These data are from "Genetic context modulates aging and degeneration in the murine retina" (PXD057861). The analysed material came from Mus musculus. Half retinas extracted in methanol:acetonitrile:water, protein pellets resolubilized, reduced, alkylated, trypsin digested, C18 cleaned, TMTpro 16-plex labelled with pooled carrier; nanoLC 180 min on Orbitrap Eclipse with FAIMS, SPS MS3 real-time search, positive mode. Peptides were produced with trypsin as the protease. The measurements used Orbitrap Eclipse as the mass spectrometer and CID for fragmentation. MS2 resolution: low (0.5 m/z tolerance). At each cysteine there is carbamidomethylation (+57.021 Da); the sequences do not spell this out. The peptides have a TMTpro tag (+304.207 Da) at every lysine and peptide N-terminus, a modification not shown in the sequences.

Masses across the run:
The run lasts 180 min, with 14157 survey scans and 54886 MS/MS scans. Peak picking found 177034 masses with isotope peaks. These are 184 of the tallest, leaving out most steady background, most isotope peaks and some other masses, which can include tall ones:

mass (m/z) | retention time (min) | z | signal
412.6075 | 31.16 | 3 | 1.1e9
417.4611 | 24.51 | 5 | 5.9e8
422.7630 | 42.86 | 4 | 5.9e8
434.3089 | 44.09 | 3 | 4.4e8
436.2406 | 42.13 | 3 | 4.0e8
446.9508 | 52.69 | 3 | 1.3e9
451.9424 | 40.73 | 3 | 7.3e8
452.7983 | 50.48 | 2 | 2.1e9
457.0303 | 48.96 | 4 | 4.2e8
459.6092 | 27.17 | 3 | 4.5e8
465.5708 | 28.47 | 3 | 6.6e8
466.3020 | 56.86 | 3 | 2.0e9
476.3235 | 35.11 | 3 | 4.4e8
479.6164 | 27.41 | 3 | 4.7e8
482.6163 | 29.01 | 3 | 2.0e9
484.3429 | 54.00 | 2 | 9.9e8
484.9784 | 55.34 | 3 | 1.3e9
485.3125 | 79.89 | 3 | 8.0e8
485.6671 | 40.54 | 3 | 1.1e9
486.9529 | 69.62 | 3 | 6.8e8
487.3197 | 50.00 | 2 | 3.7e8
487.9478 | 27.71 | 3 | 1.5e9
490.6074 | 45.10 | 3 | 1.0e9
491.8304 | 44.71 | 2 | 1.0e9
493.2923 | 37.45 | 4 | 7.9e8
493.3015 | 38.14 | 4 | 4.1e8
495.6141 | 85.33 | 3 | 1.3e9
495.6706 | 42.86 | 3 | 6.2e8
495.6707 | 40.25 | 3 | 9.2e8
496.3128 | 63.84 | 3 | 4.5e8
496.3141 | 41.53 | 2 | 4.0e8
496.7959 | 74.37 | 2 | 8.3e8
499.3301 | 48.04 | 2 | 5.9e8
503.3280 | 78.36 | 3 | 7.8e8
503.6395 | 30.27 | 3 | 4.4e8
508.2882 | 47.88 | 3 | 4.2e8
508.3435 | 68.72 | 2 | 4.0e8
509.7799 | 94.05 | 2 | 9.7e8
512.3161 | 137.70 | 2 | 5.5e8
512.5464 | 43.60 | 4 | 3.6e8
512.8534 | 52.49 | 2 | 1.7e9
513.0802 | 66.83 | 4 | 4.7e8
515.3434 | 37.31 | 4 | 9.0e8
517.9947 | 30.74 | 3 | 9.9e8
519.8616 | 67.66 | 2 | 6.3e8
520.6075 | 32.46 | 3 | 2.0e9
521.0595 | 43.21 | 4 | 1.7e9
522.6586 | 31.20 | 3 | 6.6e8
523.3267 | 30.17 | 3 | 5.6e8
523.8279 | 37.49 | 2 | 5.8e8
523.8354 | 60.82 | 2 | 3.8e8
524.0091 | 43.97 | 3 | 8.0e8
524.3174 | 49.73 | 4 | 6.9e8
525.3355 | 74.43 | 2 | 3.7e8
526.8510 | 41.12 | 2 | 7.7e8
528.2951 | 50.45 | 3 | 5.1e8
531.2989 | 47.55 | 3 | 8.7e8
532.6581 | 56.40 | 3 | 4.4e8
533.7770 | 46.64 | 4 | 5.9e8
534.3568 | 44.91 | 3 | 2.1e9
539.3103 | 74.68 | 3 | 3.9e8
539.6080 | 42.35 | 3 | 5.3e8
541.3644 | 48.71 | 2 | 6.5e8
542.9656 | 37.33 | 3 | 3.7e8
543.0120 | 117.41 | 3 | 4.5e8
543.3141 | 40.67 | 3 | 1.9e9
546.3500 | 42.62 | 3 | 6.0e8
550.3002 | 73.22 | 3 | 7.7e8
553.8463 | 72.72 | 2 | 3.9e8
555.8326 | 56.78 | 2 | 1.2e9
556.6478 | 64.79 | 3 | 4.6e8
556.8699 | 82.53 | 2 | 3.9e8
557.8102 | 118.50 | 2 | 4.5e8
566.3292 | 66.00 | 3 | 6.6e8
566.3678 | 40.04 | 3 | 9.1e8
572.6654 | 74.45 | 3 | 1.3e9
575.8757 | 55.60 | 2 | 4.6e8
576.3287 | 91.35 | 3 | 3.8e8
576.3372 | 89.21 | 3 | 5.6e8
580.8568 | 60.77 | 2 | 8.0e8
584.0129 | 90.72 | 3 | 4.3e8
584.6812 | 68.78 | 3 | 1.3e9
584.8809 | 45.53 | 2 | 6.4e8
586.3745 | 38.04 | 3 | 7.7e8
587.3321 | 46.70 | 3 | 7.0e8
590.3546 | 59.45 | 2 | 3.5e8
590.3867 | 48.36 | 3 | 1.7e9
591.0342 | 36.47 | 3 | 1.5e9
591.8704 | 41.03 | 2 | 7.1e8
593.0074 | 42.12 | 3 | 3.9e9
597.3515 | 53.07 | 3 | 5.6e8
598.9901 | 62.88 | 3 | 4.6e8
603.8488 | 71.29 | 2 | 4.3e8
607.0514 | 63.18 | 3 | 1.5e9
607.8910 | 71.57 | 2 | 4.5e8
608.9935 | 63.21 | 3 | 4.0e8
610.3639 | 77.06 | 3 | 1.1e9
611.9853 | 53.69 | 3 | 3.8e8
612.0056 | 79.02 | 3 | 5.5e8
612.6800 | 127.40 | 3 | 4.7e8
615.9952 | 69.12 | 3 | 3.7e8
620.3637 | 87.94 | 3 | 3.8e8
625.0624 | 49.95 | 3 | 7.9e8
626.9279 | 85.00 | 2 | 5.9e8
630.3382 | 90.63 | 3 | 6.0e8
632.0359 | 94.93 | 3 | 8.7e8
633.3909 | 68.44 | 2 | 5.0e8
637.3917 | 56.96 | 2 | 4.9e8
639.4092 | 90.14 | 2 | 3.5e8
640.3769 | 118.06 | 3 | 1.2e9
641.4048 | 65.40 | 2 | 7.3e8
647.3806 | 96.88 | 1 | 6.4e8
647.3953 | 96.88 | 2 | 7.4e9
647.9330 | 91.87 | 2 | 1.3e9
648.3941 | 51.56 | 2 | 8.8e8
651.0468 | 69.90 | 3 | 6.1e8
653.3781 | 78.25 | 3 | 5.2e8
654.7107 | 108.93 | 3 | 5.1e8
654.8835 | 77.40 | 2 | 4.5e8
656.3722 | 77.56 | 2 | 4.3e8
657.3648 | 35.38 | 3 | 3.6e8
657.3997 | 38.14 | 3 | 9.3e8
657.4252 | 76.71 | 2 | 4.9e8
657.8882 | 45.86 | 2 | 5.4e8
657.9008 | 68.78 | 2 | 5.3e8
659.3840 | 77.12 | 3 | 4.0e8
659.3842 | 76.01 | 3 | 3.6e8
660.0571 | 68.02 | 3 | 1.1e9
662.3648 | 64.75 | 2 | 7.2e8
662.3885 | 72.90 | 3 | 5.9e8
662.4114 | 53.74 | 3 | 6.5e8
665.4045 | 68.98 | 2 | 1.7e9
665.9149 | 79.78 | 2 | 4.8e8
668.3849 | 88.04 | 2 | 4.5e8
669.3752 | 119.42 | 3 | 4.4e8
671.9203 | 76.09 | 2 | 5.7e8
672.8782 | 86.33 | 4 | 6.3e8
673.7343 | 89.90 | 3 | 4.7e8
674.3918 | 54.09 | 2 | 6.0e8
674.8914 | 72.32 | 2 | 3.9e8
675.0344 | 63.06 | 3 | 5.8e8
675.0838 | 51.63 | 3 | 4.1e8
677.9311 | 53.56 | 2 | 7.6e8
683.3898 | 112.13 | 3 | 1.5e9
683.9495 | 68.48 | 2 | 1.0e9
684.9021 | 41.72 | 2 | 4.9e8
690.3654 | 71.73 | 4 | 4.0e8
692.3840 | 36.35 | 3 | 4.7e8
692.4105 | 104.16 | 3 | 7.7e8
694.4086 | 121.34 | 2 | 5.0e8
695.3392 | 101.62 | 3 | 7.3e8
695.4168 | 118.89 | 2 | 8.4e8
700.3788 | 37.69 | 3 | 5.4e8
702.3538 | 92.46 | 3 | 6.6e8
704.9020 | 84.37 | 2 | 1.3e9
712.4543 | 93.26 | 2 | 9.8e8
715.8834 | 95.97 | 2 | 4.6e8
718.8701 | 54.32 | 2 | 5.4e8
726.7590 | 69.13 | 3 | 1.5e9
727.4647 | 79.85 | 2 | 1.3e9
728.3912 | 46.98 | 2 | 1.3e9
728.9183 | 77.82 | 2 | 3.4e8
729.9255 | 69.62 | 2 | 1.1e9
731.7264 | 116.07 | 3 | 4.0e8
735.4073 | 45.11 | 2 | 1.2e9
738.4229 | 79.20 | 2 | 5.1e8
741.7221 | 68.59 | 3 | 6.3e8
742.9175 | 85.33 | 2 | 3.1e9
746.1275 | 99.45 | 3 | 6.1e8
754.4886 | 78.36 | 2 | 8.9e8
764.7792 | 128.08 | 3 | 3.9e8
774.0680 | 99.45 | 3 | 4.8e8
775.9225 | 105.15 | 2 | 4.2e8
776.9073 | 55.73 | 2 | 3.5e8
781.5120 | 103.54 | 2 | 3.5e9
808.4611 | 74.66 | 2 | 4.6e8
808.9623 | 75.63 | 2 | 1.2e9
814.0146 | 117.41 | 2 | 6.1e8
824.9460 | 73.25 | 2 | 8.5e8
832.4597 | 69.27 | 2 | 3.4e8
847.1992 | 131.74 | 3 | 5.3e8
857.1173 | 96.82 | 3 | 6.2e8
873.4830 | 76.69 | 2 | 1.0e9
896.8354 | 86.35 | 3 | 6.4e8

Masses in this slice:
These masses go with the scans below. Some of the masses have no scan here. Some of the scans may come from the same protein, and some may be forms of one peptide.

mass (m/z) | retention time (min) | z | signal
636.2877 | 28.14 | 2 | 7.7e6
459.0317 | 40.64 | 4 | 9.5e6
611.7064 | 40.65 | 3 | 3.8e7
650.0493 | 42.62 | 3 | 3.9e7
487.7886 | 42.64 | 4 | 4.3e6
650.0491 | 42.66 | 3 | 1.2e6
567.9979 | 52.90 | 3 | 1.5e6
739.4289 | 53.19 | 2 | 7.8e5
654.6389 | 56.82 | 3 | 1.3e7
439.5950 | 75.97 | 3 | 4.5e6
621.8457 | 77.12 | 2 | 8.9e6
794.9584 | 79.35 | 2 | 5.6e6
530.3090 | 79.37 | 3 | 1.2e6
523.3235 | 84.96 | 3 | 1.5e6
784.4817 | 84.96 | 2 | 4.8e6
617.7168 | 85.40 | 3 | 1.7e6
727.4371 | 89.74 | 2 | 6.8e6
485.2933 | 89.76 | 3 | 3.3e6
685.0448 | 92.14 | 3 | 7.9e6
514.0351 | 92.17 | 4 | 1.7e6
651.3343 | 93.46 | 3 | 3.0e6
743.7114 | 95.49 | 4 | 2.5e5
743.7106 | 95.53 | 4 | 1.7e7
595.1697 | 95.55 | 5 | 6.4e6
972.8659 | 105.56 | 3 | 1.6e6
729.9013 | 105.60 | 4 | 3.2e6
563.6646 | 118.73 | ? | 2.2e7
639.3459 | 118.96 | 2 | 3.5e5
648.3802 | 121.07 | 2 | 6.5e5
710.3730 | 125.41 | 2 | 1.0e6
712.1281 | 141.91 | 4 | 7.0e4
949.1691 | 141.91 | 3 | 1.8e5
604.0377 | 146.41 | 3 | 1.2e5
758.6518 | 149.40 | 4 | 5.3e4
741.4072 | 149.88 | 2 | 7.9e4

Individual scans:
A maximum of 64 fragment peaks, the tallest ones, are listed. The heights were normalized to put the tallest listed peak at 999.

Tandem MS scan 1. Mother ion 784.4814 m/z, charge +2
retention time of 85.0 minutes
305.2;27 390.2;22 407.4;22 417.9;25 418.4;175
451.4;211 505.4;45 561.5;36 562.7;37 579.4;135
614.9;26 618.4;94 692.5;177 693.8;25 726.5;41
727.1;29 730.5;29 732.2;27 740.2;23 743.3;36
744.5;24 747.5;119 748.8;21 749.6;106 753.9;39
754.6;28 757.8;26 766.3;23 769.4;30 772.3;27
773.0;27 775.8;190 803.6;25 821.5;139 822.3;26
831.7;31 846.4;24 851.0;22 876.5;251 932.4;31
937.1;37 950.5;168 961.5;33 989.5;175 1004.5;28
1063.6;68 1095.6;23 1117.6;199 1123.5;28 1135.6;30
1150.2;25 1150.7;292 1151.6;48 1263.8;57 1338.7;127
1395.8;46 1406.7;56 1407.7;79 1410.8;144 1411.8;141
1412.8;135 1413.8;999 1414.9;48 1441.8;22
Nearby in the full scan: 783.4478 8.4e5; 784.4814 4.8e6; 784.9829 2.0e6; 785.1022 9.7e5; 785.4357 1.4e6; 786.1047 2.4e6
Assigned peaks:
451.4,y1
579.4,y2
692.5,y3
821.5,y4
950.5,y5
1063.6,y6
1150.7,y7
418.4,b1
505.4,b2
618.4,b3
747.5,b4
876.5,b5
989.5,b6
1117.6,b7
803.6,y4-H2O
775.8,parent-H2O++
1151.6,y7 13C
Rank 1: LSLEEIQK
Probability correct: 0.99

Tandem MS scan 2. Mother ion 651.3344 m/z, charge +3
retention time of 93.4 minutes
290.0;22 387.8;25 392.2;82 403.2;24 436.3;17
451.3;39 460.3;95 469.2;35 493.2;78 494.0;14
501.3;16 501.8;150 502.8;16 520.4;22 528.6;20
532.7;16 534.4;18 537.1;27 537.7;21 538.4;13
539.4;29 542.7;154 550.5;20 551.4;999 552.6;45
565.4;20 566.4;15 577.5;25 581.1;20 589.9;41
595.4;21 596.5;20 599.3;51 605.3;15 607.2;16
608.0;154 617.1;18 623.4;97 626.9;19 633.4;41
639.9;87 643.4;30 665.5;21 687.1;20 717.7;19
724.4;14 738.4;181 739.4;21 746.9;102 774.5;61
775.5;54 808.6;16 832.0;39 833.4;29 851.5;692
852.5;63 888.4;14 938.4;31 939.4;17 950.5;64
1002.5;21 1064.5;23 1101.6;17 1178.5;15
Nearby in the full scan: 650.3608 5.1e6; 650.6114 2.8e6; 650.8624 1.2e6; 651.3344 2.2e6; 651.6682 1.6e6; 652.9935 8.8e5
Assigned peaks:
403.2,y3
460.3,y4
623.4,y5
738.4,y6
851.5,y7
950.5,y8
1064.5,y9
589.9,y10++
392.2,b1
643.4,b4
774.5,b5
1002.5,b7
501.8,b7++
1101.6,b8
551.4,b8++
608.0,b9++
665.5,b10++
746.9,b11++
832.0,b13++
542.7,b8-H2O++ or b8-NH3++
739.4,y6 13C
852.5,y7 13C
Rank 1: SPPGMNNVLDYGLDR
Probability correct: 0.99

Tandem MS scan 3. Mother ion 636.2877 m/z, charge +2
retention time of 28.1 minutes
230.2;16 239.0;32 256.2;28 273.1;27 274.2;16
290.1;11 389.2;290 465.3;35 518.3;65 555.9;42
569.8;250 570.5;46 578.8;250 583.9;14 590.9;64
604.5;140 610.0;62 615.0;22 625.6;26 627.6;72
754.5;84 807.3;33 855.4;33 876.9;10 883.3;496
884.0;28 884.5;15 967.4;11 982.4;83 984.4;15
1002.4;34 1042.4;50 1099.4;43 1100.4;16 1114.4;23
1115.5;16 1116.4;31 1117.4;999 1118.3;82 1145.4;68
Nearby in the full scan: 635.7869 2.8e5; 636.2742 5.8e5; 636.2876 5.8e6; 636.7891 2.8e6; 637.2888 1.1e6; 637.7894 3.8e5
Assigned peaks:
290.1,y2
389.2,y3
518.3,y4
807.3,y6
465.3,b1
754.5,b3
883.3,b4
982.4,b5
569.8,b6++
273.1,y2-NH3
855.4,a4
Rank 1: CCEEVRD
Probability correct: 0.99

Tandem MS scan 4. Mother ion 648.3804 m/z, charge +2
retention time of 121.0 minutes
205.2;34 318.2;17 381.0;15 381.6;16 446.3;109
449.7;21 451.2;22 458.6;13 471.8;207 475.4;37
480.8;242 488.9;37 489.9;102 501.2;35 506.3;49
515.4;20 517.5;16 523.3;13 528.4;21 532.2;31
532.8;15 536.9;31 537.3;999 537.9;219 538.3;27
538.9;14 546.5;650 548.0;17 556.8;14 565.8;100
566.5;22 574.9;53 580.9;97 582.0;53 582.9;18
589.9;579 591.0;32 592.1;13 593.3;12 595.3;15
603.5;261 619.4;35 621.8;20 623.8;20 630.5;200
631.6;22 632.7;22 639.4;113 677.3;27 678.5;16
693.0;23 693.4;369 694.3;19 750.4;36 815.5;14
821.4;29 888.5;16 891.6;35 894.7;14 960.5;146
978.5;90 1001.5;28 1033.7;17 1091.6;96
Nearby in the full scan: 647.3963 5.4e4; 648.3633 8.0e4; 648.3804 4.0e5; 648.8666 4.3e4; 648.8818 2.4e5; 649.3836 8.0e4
Assigned peaks:
205.2,y2
506.3,y5
603.5,y6
750.4,y7
821.4,y8
475.4,b2
546.5,b3
693.4,b4
891.6,b6
978.5,b7
1091.6,b8
528.4,b3-H2O
960.5,b7-H2O
639.4,parent-H2O++
694.3,b4 13C
Rank 1: GIAFPTSISV
Probability correct: 0.99

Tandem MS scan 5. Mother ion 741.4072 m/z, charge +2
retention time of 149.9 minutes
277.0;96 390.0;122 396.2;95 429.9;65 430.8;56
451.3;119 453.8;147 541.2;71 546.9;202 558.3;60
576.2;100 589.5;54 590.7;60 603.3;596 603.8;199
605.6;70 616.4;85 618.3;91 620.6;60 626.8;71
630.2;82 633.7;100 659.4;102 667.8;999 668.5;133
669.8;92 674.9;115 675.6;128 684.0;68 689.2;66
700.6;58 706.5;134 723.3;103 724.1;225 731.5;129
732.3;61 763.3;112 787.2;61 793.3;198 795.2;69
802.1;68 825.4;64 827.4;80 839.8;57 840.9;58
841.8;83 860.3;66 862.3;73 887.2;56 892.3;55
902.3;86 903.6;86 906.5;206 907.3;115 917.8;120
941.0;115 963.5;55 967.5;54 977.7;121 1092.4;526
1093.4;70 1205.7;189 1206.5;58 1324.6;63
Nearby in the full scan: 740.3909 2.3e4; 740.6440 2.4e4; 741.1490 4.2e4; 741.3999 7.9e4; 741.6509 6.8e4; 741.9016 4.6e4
Assigned peaks:
277.0,y2
390.0,y3
576.2,y5
689.2,y6
802.1,y7
793.3,b4
906.5,b5
963.5,b6
1092.4,b7
1205.7,b8
1093.4,b7 13C
1206.5,b8 13C
Rank 1: FVELLGELEE
Probability correct: 0.99

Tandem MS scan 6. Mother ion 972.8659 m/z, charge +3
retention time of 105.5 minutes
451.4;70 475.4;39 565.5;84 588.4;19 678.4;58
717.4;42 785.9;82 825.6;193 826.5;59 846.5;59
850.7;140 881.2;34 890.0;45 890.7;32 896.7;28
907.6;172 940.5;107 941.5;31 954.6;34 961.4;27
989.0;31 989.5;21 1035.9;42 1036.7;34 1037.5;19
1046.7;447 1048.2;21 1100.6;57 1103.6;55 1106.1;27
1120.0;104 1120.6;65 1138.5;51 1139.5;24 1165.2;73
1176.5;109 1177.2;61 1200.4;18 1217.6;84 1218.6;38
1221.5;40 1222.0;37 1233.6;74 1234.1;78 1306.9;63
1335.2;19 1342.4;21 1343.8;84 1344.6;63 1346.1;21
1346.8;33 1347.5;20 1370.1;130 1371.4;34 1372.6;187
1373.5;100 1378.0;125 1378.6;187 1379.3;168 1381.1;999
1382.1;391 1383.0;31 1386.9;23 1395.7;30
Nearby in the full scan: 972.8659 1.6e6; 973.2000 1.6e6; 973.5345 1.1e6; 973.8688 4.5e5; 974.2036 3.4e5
Assigned peaks:
451.4,y1
565.5,y2
678.4,y3
825.6,y4
940.5,y5
1103.6,y6
1217.6,y7
1346.8,y8
890.0,y9++
954.6,y10++
1100.6,y12++
1165.2,y13++
475.4,b2
588.4,b3
846.5,b5
785.9,b8++
850.7,b9++
907.6,b10++
989.0,b11++
1046.7,b12++
1120.0,b13++
1176.5,b14++
826.5,y4 13C
941.5,y5 13C
1218.6,y7 13C
Rank 1: GILEEYEKENYDFLNK
Probability correct: 0.99

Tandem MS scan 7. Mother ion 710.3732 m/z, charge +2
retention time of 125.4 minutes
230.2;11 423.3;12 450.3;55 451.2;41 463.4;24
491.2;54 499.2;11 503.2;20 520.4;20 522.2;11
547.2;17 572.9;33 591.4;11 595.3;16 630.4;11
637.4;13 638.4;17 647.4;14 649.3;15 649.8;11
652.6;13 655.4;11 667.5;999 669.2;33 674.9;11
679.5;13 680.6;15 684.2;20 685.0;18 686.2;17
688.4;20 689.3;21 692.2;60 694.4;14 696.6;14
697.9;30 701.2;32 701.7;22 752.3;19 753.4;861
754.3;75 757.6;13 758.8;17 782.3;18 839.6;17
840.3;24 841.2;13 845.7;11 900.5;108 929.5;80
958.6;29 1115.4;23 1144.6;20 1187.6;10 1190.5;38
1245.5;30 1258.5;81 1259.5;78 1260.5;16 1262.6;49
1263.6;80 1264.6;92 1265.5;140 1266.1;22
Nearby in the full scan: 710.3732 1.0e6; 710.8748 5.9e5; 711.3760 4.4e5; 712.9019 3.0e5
Assigned peaks:
520.4,y4
667.5,y5
929.5,y7
491.2,b1
753.4,b3
900.5,b4
1245.5,b7
463.4,a1
754.3,b3 13C
Rank 1: WFDFPFTR
Probability correct: 0.99

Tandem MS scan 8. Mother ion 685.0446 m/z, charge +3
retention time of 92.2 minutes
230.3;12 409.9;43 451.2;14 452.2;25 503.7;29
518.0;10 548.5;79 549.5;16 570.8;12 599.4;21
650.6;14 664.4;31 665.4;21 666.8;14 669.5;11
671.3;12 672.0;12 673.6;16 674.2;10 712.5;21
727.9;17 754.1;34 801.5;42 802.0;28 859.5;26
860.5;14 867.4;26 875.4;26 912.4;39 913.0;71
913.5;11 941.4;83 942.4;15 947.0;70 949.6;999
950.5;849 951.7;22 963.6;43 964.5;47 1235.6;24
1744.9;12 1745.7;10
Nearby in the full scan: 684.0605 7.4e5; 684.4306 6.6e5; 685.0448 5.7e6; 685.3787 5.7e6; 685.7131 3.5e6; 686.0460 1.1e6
Assigned peaks:
548.5,y2
409.9,y4++
452.2,b1
599.4,b2
712.5,b3
859.5,b4
1235.6,b7
549.5,y2 13C
860.5,b4 13C
Rank 1: FFLFCSENRPK
Probability correct: 0.90

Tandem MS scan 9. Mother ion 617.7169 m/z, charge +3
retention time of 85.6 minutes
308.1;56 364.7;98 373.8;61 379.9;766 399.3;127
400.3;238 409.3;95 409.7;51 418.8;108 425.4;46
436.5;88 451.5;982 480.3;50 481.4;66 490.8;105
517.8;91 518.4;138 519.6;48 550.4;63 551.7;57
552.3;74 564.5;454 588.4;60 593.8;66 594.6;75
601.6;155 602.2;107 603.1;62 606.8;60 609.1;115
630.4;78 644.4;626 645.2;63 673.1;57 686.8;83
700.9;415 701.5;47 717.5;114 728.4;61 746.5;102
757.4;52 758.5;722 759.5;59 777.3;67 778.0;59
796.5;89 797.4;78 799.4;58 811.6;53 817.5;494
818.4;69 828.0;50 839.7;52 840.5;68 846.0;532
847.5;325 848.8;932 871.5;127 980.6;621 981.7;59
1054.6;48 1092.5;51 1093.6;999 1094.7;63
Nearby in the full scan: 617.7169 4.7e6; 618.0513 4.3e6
Assigned peaks:
451.5,y1
564.5,y2
758.5,y4
379.9,y4++
871.5,y5
436.5,y5++
517.8,y6++
717.5,y11++
588.4,b3
746.5,b5
817.5,b6
409.3,b6++
980.6,b7
490.8,b7++
1093.6,b8
644.4,b10++
700.9,b11++
728.4,b5-H2O
400.3,b6-H2O++
759.5,y4 13C
818.4,b6 13C
981.7,b7 13C
1094.7,b8 13C
Rank 1: LGLGTAYIHGIK
Probability correct: 0.99

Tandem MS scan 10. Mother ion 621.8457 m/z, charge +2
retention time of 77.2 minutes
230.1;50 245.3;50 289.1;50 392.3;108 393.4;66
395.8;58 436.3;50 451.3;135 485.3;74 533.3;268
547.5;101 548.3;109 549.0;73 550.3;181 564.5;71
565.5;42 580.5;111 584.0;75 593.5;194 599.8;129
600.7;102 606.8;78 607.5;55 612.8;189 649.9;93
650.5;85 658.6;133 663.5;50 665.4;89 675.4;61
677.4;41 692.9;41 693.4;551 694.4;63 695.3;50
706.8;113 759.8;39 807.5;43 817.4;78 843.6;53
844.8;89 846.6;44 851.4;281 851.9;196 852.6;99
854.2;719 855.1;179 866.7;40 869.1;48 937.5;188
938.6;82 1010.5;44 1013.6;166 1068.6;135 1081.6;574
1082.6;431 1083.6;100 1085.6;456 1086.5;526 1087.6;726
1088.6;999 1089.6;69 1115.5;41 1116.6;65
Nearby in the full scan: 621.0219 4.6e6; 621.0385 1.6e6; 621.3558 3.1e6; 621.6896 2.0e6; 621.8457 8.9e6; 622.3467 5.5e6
Assigned peaks:
550.3,y4
663.5,y5
851.4,y7
392.3,b1
580.5,b3
693.4,b4
937.5,b6
1068.6,b7
289.1,y2-NH3
436.3,y3-NH3
533.3,y4-NH3
675.4,b4-H2O
451.3,a2
665.4,a4
612.8,parent-H2O++
694.4,b4 13C
938.6,b6 13C
Rank 1: SSTLPFMR
Probability correct: 0.98

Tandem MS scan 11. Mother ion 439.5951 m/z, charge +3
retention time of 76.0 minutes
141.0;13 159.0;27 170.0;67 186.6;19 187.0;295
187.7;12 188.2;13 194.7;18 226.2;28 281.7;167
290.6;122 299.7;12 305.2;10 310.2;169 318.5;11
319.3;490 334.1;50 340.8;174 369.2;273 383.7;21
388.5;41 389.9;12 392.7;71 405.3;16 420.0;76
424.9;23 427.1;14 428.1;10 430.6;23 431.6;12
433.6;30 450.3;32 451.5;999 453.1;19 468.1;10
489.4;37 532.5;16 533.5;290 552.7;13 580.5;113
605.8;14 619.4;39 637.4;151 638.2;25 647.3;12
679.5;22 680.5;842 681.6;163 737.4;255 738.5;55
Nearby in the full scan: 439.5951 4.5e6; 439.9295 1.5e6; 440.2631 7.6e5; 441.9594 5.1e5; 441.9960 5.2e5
Assigned peaks: no ion series assigned
Rank 1: unassigned

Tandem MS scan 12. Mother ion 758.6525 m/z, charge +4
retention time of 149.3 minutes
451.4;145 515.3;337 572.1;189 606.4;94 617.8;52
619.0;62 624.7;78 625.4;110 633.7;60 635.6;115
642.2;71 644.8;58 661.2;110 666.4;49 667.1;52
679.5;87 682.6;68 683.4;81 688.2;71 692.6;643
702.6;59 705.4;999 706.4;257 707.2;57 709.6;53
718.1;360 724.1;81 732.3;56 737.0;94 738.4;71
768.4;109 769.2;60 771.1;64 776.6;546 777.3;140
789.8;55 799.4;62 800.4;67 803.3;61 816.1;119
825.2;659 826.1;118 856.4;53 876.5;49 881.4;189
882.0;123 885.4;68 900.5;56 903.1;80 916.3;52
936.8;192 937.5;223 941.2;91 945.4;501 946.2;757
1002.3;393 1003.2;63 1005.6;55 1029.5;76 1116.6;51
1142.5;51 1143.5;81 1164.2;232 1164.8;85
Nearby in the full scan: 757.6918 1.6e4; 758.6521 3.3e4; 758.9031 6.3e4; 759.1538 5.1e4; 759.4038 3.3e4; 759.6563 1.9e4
Assigned peaks:
666.4,y5
661.2,y11++
718.1,y12++
768.4,y13++
825.2,y14++
881.4,y15++
945.4,y16++
1002.3,y17++
1164.2,y20++
776.6,y20+++
606.4,b3
705.4,b4
916.3,b6
1029.5,b7
515.3,b7++
1142.5,b8
692.6,b10++
1116.6,y9-H2O
816.1,y14-H2O++
706.4,b4 13C
Rank 1: DDAVPNLIQLITNSVEMHAYTVQR
Probability correct: 0.99

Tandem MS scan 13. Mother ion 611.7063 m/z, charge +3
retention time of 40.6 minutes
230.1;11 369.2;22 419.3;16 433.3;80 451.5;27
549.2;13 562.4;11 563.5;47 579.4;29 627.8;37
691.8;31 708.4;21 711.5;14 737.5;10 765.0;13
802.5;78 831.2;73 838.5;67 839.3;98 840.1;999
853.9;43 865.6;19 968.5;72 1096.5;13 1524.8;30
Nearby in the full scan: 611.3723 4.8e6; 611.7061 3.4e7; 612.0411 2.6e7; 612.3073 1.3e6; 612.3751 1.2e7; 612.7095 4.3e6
Assigned peaks:
451.5,y1
579.4,y2
708.4,y3
968.5,y5
1096.5,y6
737.5,b1
369.2,b1++
865.6,b2
563.5,b4++
627.8,b5++
691.8,b6++
433.3,y1-H2O or b2++
Rank 1: KQPYEQK
Probability correct: 0.99

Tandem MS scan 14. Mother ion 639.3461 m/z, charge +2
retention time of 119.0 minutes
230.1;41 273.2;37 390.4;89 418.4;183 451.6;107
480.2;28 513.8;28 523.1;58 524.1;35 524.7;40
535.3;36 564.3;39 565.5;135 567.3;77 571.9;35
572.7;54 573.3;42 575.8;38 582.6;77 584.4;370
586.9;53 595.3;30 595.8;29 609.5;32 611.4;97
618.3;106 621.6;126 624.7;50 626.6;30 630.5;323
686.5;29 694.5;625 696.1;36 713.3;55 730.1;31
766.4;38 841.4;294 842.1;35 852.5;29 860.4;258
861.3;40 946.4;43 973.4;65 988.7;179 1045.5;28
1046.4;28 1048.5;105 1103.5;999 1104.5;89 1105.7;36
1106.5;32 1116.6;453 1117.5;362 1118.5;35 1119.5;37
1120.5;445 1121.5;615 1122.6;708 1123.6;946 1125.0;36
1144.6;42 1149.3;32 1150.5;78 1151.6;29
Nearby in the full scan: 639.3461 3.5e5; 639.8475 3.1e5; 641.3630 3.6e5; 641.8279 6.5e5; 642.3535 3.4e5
Assigned peaks:
584.4,y4
713.3,y5
860.4,y6
418.4,b1
565.5,b2
694.5,b3
841.4,b4
988.7,b5
1103.5,b6
273.2,y2-NH3
567.3,y4-NH3
390.4,a1
630.5,parent-H2O++
861.3,y6 13C
1104.5,b6 13C
Rank 1: LFEFFDR
Probability correct: 0.99

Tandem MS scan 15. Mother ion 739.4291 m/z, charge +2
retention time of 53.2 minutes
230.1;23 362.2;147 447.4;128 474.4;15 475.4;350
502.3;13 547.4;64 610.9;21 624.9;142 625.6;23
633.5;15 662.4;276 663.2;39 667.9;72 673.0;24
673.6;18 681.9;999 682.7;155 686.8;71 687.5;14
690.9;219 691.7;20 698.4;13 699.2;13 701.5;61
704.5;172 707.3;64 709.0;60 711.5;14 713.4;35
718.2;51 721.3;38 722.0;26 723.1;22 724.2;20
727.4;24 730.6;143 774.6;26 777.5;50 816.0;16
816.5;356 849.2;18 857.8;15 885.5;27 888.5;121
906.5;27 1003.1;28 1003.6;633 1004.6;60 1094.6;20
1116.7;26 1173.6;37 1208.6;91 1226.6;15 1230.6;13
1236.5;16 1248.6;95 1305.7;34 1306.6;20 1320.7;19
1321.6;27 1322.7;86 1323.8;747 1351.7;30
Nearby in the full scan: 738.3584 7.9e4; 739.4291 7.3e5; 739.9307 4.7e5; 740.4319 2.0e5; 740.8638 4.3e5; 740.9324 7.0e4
Assigned peaks:
230.1,y2
662.4,y3
777.5,y4
906.5,y5
1003.6,y6
1116.7,y7
362.2,b1
475.4,b2
701.5,b4
816.5,b5
624.9,b6++
681.9,b7++
888.5,y5-H2O
447.4,a2
730.6,parent-H2O++
1004.6,y6 13C
Rank 1: GIPEDKNP
Probability correct: 0.99

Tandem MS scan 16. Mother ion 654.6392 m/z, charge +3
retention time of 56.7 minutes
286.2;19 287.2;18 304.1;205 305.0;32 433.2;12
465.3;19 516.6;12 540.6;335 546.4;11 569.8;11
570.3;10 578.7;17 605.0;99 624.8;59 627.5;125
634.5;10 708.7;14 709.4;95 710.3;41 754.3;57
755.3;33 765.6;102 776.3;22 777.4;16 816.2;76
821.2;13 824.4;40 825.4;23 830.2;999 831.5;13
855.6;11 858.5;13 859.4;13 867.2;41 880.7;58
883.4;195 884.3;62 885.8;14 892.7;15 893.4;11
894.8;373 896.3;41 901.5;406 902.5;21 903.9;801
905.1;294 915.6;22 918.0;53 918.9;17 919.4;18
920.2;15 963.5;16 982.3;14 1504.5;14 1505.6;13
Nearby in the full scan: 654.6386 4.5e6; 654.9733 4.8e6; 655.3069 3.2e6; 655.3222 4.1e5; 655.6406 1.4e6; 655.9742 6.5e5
Relative to scan 3, the neutral mass is about 690.33 Da heavier. The peaks in common include scan 3's b1, b3 and b4.
Assigned peaks:
304.1,y2
709.4,y5
824.4,y6
540.6,y8++
605.0,y9++
465.3,b1
754.3,b3
883.4,b4
627.5,b7++
765.6,b9++
830.2,b10++
894.8,b11++
710.3,y5 13C
755.3,b3 13C
825.4,y6 13C
884.3,b4 13C
Rank 1: CCEEVRDYIEER
Probability correct: 0.99

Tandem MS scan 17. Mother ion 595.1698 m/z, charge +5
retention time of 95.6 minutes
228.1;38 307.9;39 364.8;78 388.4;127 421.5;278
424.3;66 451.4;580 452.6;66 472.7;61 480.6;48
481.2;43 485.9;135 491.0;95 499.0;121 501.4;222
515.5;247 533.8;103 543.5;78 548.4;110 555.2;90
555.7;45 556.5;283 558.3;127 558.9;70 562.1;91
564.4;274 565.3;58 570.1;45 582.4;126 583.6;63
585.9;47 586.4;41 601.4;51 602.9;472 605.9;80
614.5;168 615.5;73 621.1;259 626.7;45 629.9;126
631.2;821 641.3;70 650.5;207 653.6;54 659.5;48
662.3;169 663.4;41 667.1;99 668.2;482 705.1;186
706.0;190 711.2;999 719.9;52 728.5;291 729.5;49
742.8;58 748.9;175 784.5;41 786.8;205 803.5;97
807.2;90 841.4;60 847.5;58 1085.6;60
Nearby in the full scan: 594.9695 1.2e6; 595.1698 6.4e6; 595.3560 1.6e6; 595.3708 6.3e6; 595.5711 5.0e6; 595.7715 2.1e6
Assigned peaks:
451.4,y1
564.4,y2
499.0,y3++
556.5,y4++
629.9,y8+++
668.2,y9+++
711.2,y10+++
748.9,y11+++
501.4,b2
614.5,b3
728.5,b4
421.5,b5++
485.9,b6++
1085.6,b7
543.5,b7++
650.5,b9++
706.0,b10-H2O++
452.6,y1 13C
565.3,y2 13C
615.5,b3 13C
729.5,b4 13C
Rank 1: PVINIEDLTEKDKLK
Probability correct: 0.99

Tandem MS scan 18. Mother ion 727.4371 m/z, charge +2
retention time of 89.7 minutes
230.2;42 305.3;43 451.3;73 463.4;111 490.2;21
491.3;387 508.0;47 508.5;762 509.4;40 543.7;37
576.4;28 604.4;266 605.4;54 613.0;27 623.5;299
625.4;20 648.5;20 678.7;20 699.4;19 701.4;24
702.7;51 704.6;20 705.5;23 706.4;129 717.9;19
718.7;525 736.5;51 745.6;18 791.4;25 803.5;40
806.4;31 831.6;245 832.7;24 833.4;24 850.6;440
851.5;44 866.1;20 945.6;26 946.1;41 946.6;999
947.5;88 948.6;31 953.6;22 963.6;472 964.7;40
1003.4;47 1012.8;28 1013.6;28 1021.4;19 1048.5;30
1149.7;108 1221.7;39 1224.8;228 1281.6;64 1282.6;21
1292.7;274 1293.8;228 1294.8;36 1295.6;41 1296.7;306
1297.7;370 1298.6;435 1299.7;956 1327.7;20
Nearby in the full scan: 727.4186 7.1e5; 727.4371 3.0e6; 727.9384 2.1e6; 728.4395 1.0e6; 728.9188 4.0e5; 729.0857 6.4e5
Assigned peaks:
451.3,y1
508.5,y2
623.5,y3
736.5,y4
850.6,y5
963.6,y6
491.3,b1
604.4,b2
831.6,b4
946.6,b5
945.6,y6-H2O
701.4,b3-NH3
463.4,a1
576.4,a2
803.5,a4
718.7,parent-H2O++
509.4,y2 13C
832.7,b4 13C
851.5,y5 13C
947.5,b5 13C
964.7,y6 13C
Rank 1: WINIDGK
Probability correct: 0.99

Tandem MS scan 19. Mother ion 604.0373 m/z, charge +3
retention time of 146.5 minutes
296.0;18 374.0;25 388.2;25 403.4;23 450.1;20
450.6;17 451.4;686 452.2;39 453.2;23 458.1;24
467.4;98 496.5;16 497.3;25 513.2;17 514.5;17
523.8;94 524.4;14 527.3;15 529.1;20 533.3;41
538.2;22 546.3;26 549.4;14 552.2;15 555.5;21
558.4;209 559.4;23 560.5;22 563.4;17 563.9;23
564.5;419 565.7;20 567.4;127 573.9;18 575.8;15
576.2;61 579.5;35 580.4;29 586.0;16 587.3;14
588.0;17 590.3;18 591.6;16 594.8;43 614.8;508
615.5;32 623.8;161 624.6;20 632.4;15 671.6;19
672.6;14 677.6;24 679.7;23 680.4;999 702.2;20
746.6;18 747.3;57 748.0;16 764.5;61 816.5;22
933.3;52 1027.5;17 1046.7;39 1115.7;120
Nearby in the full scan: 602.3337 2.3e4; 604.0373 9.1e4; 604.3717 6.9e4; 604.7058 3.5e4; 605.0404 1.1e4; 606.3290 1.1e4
Assigned peaks:
451.4,y1
564.5,y2
677.6,y3
764.5,y4
747.3,b4
467.4,b5++
567.4,b7++
623.8,b8++
680.4,b9++
546.3,y2-H2O
1115.7,b7-H2O
558.4,b7-H2O++
614.8,b8-H2O++
452.2,y1 13C
565.7,y2 13C
Rank 1: VVEDWLSLLK
Probability correct: 0.99

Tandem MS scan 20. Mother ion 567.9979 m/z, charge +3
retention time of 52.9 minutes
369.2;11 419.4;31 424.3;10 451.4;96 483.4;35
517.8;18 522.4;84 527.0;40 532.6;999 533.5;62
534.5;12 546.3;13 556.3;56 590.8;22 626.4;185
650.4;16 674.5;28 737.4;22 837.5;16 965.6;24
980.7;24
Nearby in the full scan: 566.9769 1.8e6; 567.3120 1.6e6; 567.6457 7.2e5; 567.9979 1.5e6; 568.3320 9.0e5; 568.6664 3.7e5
Assigned peaks:
451.4,y1
522.4,y2
737.4,y4
546.3,b2
674.5,b3
837.5,b4
419.4,b4++
965.6,b5
483.4,b5++
527.0,b6++
590.8,b7++
626.4,b8++
Rank 1: LQQYQSQAK
Probability correct: 0.90

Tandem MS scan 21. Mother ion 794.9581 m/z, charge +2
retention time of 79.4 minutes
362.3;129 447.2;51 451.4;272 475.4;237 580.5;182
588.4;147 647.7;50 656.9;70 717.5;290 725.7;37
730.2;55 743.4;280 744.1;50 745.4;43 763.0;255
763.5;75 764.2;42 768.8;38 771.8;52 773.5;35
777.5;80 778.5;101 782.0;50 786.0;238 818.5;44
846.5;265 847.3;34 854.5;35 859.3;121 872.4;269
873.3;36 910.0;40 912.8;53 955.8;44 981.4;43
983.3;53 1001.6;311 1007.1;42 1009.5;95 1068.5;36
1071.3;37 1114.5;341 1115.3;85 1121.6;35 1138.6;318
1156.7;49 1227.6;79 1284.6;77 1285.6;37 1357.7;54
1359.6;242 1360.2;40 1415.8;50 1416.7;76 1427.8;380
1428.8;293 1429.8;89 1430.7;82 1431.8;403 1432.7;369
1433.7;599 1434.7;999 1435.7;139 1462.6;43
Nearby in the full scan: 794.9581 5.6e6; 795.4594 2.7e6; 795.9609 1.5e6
Against scan 6, the neutral mass is about 1327.67 Da lighter. The peaks in common include that scan's b2, b3, b5 and y1.
Assigned peaks:
451.4,y1
580.5,y2
743.4,y3
872.4,y4
1001.6,y5
1114.5,y6
1227.6,y7
362.3,b1
475.4,b2
588.4,b3
717.5,b4
846.5,b5
1009.5,b6
1138.6,b7
854.5,y4-H2O
1121.6,b7-NH3
818.5,a5
786.0,parent-H2O++
873.3,y4 13C
Rank 1: GILEEYEK
Probability correct: 0.99

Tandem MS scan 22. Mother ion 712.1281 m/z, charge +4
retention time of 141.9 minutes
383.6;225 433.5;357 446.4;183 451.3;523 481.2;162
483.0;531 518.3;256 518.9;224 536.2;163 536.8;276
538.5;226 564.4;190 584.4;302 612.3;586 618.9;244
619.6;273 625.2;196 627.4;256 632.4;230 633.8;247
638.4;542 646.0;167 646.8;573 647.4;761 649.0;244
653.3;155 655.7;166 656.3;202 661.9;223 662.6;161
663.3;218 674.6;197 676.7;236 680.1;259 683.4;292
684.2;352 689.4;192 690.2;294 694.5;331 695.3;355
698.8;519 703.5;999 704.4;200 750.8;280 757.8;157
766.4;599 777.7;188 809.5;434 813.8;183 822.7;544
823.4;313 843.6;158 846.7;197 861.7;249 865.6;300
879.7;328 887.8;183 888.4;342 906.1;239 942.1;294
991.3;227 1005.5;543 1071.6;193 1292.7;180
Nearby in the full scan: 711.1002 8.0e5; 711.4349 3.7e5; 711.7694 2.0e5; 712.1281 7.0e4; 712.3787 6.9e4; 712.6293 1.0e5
Assigned peaks:
446.4,y4
632.4,y6
703.5,y7
1071.6,y11
906.1,y17++
991.3,y19++
695.3,b3
766.4,b4
865.6,b5
822.7,b12++
888.4,b13++
704.4,y7 13C
Rank 1: FQDAVVANSFFIMPATVADATAVR
Probability correct: 0.90

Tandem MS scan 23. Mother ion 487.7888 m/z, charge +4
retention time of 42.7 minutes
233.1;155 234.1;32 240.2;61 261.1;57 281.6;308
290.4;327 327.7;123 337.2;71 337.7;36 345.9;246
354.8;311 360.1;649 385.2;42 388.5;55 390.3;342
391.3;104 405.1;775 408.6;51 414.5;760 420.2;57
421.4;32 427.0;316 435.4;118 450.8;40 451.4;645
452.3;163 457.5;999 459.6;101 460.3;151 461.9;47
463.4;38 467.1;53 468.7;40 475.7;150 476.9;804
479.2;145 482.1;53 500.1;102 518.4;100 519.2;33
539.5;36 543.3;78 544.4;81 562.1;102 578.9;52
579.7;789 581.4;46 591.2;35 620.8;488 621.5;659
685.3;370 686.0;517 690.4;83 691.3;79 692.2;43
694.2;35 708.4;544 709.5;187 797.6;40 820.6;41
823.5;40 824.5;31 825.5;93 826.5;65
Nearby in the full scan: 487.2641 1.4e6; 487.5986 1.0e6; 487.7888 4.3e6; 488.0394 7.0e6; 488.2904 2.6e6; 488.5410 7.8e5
Relative to scan 13, the neutral mass is about 115.03 Da heavier. Recurring here: scan 13's y1, y2 and y3. Moved by the same mass, divided by the ion's charge: that scan's b1++ to 427.0 (b2++ here), b4++ to 620.8 (b5++ here), b5++ to 685.3 (b6++ here).
Assigned peaks:
451.4,y1
579.7,y2
290.4,y2++
708.4,y3
354.8,y3++
420.2,b1
427.0,b2++
539.5,b4++
620.8,b5++
685.3,b6++
690.4,y3-H2O
452.3,y1 13C
709.5,y3 13C
Rank 1: DKQPYEQK
Probability correct: 0.98

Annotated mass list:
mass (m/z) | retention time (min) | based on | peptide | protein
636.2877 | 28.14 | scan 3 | CCEEVRD | Gngt1
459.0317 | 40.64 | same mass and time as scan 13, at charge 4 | KQPYEQK | Hmgb2
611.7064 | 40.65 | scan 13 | KQPYEQK | Hmgb2
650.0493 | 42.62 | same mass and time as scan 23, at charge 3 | DKQPYEQK | Hmgb2
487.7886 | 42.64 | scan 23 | DKQPYEQK | Hmgb2
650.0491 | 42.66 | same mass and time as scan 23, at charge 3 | DKQPYEQK | Hmgb2
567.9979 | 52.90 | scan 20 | LQQYQSQAK | Sec22b
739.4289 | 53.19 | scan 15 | GIPEDKNP | Gngt1 (or a close relative)
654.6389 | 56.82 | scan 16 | CCEEVRDYIEER | Gngt1
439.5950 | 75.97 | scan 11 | no label | -
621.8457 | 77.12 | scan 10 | SSTLPFMR | Rgs9
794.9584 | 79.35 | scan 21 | GILEEYEK | Rgs9
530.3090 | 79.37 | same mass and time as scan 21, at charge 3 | GILEEYEK | Rgs9
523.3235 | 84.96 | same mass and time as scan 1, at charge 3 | LSLEEIQK | Stmn1 (or a close relative)
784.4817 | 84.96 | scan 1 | LSLEEIQK | Stmn1 (or a close relative)
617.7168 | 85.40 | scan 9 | LGLGTAYIHGIK | Dpm1
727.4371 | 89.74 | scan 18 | WINIDGK | Rgs9
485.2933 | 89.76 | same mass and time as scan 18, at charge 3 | WINIDGK | Rgs9
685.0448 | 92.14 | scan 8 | FFLFCSENRPK | Hmgb2
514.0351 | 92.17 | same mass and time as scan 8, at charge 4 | FFLFCSENRPK | Hmgb2
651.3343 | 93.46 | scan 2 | SPPGMNNVLDYGLDR | Rgs9
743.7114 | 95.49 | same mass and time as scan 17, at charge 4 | PVINIEDLTEKDKLK | Gngt1
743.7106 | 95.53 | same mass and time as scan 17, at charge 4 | PVINIEDLTEKDKLK | Gngt1
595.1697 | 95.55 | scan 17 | PVINIEDLTEKDKLK | Gngt1
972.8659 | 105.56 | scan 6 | GILEEYEKENYDFLNK | Rgs9
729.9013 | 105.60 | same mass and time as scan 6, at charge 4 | GILEEYEKENYDFLNK | Rgs9
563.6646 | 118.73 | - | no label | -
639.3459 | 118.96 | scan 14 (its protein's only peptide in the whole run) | LFEFFDR | Cnga3 (rests on one peptide)
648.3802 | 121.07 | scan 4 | GIAFPTSISV | Pa2g4
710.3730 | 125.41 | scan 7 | WFDFPFTR | Ubr4
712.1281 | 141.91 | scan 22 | FQDAVVANSFFIMPATVADATAVR | Ubr4
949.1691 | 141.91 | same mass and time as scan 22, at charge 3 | FQDAVVANSFFIMPATVADATAVR | Ubr4
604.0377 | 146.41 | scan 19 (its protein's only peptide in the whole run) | VVEDWLSLLK | Ptp4a3 (rests on one peptide)
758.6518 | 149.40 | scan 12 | DDAVPNLIQLITNSVEMHAYTVQR | Ap1g1
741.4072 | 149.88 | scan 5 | FVELLGELEE | Psph

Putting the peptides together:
- Scans 2, 6, 10, 18 and 21: 5 peptides of Regulator of G-protein signaling 9 (Rgs9, O54828). These scans cover residues 134-149, 193-207, 362-368 and 427-434 of its 675 residues.
- Scans 3, 15, 16 and 17: 4 peptides of Guanine nucleotide-binding protein G(T) subunit gamma-T1 (Gngt1, Q61012). These scans cover residues 2-16, 36-47 and 56-63 of its 74 residues. 1 of the peptides could also come from a close relative.
- Scans 7 and 22: 2 peptides of E3 ubiquitin-protein ligase UBR4 (Ubr4, A2AN08). These scans cover residues 273-296 and 2382-2389 of its 5180 residues.
- Scans 8, 13 and 23: 3 peptides of High mobility group protein B2 (Hmgb2, P30681). These scans cover residues 102-112 and 140-147 of its 210 residues.